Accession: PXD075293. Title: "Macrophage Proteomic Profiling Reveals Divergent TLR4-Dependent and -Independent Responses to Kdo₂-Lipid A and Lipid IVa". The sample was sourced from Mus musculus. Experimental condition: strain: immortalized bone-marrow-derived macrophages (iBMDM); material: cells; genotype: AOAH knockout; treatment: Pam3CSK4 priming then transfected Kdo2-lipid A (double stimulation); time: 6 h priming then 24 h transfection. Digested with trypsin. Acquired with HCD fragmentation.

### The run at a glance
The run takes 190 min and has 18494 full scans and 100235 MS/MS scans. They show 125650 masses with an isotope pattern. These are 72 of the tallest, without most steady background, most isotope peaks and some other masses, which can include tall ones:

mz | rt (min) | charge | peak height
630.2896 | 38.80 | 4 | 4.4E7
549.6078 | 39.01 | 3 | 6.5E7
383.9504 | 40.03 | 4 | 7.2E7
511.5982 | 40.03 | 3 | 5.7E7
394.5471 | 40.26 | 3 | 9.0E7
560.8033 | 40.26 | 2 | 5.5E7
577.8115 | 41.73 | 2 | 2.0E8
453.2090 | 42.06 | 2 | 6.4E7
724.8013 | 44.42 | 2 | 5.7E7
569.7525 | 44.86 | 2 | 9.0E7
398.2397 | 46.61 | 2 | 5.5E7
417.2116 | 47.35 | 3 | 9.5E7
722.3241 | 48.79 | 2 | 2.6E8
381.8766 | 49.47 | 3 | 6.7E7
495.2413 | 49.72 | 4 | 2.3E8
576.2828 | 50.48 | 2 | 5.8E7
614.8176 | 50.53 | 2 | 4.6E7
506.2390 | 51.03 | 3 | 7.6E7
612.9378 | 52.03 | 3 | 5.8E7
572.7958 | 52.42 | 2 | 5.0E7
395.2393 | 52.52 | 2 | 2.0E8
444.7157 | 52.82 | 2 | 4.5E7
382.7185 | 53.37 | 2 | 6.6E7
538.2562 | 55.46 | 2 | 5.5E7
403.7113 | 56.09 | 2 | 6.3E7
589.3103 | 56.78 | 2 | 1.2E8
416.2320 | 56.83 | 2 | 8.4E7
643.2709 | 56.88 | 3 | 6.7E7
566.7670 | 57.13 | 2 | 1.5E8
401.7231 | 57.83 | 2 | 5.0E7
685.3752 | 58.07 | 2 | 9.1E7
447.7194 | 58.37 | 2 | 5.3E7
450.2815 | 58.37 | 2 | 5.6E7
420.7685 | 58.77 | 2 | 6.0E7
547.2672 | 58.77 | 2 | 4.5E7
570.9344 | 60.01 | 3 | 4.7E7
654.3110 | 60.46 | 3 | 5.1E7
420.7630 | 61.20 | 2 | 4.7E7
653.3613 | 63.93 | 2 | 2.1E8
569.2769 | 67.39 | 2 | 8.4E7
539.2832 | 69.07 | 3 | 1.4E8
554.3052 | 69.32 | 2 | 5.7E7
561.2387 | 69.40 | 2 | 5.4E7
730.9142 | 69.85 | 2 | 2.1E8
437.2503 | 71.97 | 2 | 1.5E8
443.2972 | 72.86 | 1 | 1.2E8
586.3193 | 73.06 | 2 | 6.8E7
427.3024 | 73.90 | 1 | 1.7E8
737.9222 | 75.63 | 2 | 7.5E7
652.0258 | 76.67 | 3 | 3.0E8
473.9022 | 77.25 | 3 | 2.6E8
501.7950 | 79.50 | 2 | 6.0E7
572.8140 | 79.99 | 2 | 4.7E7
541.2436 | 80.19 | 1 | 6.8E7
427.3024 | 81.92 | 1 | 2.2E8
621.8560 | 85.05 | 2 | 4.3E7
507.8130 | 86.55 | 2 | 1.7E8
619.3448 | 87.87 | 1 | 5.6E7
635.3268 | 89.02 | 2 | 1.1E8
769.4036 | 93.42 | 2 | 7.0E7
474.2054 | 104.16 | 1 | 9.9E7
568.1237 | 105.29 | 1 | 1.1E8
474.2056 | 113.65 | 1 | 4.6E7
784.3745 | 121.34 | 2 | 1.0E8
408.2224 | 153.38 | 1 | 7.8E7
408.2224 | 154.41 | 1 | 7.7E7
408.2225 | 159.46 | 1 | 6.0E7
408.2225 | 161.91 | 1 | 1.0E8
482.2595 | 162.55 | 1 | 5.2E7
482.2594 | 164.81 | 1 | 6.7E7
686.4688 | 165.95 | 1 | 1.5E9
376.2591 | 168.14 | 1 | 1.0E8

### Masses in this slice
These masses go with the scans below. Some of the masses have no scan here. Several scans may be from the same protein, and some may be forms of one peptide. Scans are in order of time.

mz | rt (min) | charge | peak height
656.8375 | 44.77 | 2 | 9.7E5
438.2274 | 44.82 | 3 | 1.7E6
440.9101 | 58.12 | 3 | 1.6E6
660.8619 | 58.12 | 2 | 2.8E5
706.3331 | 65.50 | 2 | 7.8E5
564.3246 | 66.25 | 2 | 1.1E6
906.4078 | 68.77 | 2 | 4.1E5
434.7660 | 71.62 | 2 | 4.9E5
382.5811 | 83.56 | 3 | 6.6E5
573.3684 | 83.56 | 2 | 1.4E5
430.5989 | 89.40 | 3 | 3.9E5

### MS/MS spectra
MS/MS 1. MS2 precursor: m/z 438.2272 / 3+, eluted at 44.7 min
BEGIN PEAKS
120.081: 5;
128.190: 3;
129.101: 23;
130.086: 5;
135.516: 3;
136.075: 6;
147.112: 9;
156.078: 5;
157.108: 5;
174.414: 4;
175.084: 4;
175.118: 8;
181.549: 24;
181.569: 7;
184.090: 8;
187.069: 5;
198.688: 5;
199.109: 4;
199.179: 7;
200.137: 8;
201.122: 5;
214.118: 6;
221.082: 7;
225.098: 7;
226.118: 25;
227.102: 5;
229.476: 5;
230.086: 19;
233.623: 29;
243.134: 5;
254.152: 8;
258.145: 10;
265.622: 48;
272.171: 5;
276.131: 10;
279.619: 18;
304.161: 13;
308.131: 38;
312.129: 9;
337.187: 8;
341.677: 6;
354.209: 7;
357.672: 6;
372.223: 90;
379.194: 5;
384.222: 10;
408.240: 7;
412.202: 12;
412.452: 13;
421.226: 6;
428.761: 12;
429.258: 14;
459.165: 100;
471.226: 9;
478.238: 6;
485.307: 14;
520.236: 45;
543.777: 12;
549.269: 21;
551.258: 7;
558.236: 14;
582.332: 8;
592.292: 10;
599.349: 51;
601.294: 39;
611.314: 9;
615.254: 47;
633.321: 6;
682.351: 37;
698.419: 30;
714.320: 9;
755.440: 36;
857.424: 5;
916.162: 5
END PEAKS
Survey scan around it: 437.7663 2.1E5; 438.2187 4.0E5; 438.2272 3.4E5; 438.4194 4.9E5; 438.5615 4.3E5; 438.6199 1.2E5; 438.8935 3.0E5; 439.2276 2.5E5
Ion assignments: 129.101 [y1-H2O+], 130.086 [y1-NH3+], 147.112 [y1+], 214.118 [int. VN], 221.082 [b4-H2O++], 225.098 [b2+], 226.118 [int. PQ], 230.086 [b4++], 258.145 [y2-NH3+], 279.619 [b5++], 308.131 [b6++], 312.129 [b3+], 372.223 [y3+], 384.222 [int. GVNL], 459.165 [b4+], 471.226 [b9++], 485.307 [y4+], 551.258 [b6-CH4SO+], 558.236 [b5+], 599.349 [y5+], 615.254 [b6+], 698.419 [y6+], 714.320 [b7+], 755.440 [y7+]
Best match: HSSM[+15.9949]VGVNLPQK
Match confidence: 0.99
Protein: Phosphoglycerate kinase 1 (Pgk1, P09411)

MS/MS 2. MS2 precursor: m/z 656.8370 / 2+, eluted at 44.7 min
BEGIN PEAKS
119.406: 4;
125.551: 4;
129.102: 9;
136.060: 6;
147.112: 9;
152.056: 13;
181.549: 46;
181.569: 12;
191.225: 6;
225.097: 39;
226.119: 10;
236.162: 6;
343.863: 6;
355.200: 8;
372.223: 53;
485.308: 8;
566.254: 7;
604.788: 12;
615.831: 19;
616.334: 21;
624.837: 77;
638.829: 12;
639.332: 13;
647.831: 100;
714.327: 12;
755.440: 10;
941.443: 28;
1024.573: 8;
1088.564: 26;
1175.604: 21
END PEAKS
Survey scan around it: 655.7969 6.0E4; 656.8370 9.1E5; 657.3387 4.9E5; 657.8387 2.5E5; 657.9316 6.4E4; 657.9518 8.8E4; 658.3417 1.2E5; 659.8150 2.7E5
The same neutral mass as scan 1, in a different charge state and at about the same time. Shared peaks include that scan's b2+, b7+, y1+, y3+, y4+ and y7+.
Ion assignments: 129.102 [y1-H2O+], 147.112 [y1+], 225.097 [b2+], 226.119 [int. PQ], 355.200 [y3-NH3+], 372.223 [y3+], 485.308 [y4+], 624.837 [p-CH4SO++], 647.831 [p-H2O++], 714.327 [b7+], 755.440 [y7+], 941.443 [b9+], 1024.573 [y10-CH4SO+], 1088.564 [y10+], 1175.604 [y11+]
Best match: HSSM[+15.9949]VGVNLPQK
Match confidence: 0.99
Protein: Phosphoglycerate kinase 1 (Pgk1, P09411)

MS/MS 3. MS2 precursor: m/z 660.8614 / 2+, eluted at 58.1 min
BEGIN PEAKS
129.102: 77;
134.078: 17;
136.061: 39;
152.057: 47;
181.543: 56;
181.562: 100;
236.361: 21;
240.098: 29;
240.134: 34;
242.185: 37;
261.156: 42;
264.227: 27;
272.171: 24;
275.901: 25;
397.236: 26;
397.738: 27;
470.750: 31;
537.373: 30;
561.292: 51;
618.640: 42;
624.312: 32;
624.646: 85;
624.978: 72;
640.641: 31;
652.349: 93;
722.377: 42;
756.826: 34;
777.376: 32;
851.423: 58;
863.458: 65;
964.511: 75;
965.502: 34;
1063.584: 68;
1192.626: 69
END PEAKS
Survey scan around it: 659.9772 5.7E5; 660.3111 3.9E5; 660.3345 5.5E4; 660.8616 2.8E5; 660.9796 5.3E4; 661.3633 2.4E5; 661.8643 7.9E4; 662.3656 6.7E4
Ion assignments: 129.102 [y1-H2O+], 240.134 [b2-H2O+], 261.156 [y3+], 652.349 [p-NH3++], 722.377 [y7+], 851.423 [y8+], 964.511 [y9+], 1063.584 [y10+], 1192.626 [y11+]
Best match: KEVLEYNALGGK
Match confidence: 0.99
Protein: Farnesyl pyrophosphate synthase (Fdps, Q920E5)

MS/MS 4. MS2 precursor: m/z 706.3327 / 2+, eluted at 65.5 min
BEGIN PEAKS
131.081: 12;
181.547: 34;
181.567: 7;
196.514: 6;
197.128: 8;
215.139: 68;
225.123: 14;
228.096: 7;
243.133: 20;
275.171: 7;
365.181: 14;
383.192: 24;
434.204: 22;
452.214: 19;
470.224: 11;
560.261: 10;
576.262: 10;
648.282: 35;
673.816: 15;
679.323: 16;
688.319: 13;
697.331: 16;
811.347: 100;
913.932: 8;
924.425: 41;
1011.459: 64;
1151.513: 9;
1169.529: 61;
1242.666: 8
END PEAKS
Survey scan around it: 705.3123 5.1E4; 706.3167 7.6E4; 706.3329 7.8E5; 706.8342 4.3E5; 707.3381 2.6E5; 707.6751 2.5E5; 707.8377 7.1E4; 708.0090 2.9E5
Ion assignments: 215.139 [a2+], 225.123 [b2-H2O+], 243.133 [b2+], 275.171 [y3+], 383.192 [b4-H2O+], 470.224 [b5-H2O+], 576.262 [y11-H2O++], 648.282 [y6+], 697.331 [p-H2O++], 811.347 [y7+], 924.425 [y8+], 1011.459 [y9+], 1151.513 [y11-H2O+], 1169.529 [y11+]
Best match: EIGTSLYDEEGAK
Match confidence: 0.99
Protein: Phosphoglycerate kinase 1 (Pgk1, P09411)

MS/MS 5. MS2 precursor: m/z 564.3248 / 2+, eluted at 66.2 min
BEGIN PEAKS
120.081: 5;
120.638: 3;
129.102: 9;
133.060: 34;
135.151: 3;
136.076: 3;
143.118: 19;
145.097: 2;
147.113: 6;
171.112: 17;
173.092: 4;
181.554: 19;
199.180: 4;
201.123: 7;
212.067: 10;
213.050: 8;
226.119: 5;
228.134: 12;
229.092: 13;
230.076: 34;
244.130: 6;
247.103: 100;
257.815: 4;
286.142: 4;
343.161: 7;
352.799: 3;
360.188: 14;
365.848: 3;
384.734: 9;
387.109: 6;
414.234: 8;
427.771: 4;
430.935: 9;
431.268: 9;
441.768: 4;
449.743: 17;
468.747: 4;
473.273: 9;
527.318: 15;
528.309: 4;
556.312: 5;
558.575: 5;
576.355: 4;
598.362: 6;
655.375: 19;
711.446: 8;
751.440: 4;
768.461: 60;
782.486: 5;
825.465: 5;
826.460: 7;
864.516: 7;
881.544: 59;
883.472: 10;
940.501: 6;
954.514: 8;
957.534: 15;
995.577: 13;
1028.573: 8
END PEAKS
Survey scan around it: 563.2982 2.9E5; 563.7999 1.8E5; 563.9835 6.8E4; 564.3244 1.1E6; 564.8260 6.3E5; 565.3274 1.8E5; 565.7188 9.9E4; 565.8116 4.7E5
Ion assignments: 133.060 [y1+], 143.118 [a2+], 171.112 [b2+], 228.134 [int. IN], 229.092 [y2-H2O+], 230.076 [y2-NH3+], 244.130 [int. DK], 247.103 [y2+], 286.142 [b3+], 343.161 [y3-NH3+], 360.188 [y3+], 384.734 [b7++], 414.234 [b4+], 473.273 [y4+], 527.318 [b5+], 655.375 [b6+], 751.440 [b7-NH3+], 768.461 [b7+], 864.516 [b8-NH3+], 881.544 [b8+], 940.501 [y8-NH3+], 957.534 [y8+], 1028.573 [y9+]
Best match: VADKIQLINN
Match confidence: 0.99
Protein: Phosphoglycerate kinase 1 (Pgk1, P09411)

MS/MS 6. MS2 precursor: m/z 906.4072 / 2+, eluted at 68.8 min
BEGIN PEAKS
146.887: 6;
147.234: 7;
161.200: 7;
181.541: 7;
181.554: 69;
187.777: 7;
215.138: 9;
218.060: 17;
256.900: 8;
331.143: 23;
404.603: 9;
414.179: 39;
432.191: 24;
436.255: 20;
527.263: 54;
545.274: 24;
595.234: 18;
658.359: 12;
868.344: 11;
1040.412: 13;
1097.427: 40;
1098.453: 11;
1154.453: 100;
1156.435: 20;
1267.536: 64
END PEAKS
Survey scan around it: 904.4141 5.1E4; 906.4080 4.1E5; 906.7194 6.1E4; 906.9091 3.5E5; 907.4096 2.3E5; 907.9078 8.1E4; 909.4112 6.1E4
Ion assignments: 215.138 [int. IT], 218.060 [b2+], 331.143 [b3+], 414.179 [b4-H2O+], 432.191 [b4+], 527.263 [b5-H2O+], 545.274 [b5+], 595.234 [y4+], 658.359 [b6+], 1040.412 [y9+], 1097.427 [y10+], 1154.453 [y11+], 1267.536 [y12+]
Best match: GC[+57.0215]ITIIGGGDTATC[+57.0215]C[+57.0215]AK[+57.0215]
Match confidence: 0.25
Lower-ranked matches: GC[+57.0215]ITIIGGGD[+57.0215]TATC[+57.0215]C[+57.0215]AK - 0.05
The fragments leave the site open.
Protein: Phosphoglycerate kinase 1 (Pgk1, P09411), if the peptide is right

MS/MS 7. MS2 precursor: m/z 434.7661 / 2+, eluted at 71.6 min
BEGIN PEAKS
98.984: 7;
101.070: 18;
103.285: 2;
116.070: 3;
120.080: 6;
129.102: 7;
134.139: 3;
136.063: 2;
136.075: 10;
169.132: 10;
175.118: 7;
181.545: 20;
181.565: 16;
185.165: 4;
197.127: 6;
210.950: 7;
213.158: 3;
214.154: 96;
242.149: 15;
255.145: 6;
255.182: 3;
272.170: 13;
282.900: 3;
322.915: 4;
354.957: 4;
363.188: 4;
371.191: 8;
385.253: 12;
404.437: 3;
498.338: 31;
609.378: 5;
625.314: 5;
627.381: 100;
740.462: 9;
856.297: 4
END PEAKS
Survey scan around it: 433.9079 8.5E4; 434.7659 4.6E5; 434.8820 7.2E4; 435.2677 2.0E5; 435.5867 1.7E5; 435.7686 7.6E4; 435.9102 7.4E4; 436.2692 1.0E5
Ion assignments: 101.070 [imm(Q)], 116.070 [y1+], 214.154 [a2+], 242.149 [b2+], 255.145 [y2-NH3+], 272.170 [y2+], 371.191 [b3+], 385.253 [y3+], 498.338 [y4+], 627.381 [y5+]
Best match: LQELLRP
Match confidence: 0.85
Lower-ranked matches: LQEILRP - 0.15
Leucine and isoleucine cannot be told apart here.
Protein: UDP-glucose:glycoprotein glucosyltransferase 1 (Uggt1, Q6P5E4) (or a close relative)

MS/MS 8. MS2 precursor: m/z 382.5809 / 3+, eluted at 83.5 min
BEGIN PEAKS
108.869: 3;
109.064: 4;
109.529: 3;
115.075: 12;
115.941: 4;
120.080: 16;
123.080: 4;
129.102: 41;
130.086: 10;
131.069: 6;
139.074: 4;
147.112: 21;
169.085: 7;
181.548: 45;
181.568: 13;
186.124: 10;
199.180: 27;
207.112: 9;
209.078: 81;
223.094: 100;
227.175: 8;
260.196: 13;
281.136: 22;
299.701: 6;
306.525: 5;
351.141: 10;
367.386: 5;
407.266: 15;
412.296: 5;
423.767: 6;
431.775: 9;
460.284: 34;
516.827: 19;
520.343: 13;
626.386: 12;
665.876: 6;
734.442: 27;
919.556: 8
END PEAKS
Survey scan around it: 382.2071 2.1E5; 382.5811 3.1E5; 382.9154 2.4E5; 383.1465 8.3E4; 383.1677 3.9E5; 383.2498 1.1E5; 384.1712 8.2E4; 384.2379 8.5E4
Ion assignments: 120.080 [imm(F)], 129.102 [y1-H2O+], 130.086 [y1-NH3+], 147.112 [y1+], 199.180 [a2+], 227.175 [b2+], 260.196 [y2+], 407.266 [y3+], 412.296 [b4+], 431.775 [y7++], 460.284 [y8++], 516.827 [y9++], 520.343 [y4+], 626.386 [b6+], 734.442 [y6+], 919.556 [y8+]
Best match: LLGKDVLFLK
Match confidence: 0.99
Protein: Phosphoglycerate kinase 1 (Pgk1, P09411)

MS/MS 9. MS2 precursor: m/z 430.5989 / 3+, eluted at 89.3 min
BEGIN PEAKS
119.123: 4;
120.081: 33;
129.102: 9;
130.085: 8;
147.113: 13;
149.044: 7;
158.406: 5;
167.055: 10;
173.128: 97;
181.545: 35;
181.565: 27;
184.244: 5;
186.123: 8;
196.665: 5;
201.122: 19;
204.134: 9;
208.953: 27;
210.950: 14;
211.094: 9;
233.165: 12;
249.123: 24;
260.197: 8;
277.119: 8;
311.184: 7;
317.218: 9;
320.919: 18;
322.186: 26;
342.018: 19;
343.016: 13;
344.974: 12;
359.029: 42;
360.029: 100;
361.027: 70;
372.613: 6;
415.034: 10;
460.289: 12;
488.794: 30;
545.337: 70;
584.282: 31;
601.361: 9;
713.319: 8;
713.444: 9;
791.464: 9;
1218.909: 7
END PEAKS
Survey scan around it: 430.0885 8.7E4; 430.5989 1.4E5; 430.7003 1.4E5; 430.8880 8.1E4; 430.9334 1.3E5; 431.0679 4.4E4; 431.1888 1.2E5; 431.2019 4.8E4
Ion assignments: 120.081 [imm(F)], 129.102 [y1-H2O+], 130.085 [y1-NH3+], 147.113 [y1+], 173.128 [a2+], 201.122 [b2+], 204.134 [y3++], 260.197 [y2+], 460.289 [y7++], 488.794 [y8++], 545.337 [y9++], 791.464 [y6+]
Best match: SLLGKD[+57.0215]VLFLK
Match confidence: 0.60
Lower-ranked matches: SLLGK[+57.0215]DVLFLK - 0.05
The fragments leave the site open.
Protein: Phosphoglycerate kinase 1 (Pgk1, P09411), if the peptide is right

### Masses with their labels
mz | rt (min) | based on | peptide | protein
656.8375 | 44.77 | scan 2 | HSSM[+15.9949]VGVNLPQK | Pgk1
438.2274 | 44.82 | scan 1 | HSSM[+15.9949]VGVNLPQK | Pgk1
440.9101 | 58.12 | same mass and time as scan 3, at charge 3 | KEVLEYNALGGK | Fdps
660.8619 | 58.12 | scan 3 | KEVLEYNALGGK | Fdps
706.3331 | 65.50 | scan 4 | EIGTSLYDEEGAK | Pgk1
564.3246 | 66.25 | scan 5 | VADKIQLINN | Pgk1
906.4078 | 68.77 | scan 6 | GC[+57.0215]ITIIGGGDTATC[+57.0215]C[+57.0215]AK[+57.0215] (only a guess) | Pgk1, if the peptide is right
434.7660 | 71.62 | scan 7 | LQELLRP | Uggt1 (or a close relative)
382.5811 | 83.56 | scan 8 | LLGKDVLFLK | Pgk1
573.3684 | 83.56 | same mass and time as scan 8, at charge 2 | LLGKDVLFLK | Pgk1
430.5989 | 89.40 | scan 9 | SLLGKD[+57.0215]VLFLK (uncertain) | Pgk1, if the peptide is right

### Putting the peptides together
- Scans 1, 2, 4, 5 and 8: 4 peptides of Phosphoglycerate kinase 1 (Pgk1, P09411). These scans cover residues 88-97, 173-184, 217-226 and 252-264 of its 417 residues. Scans 6 and 9 may belong here too.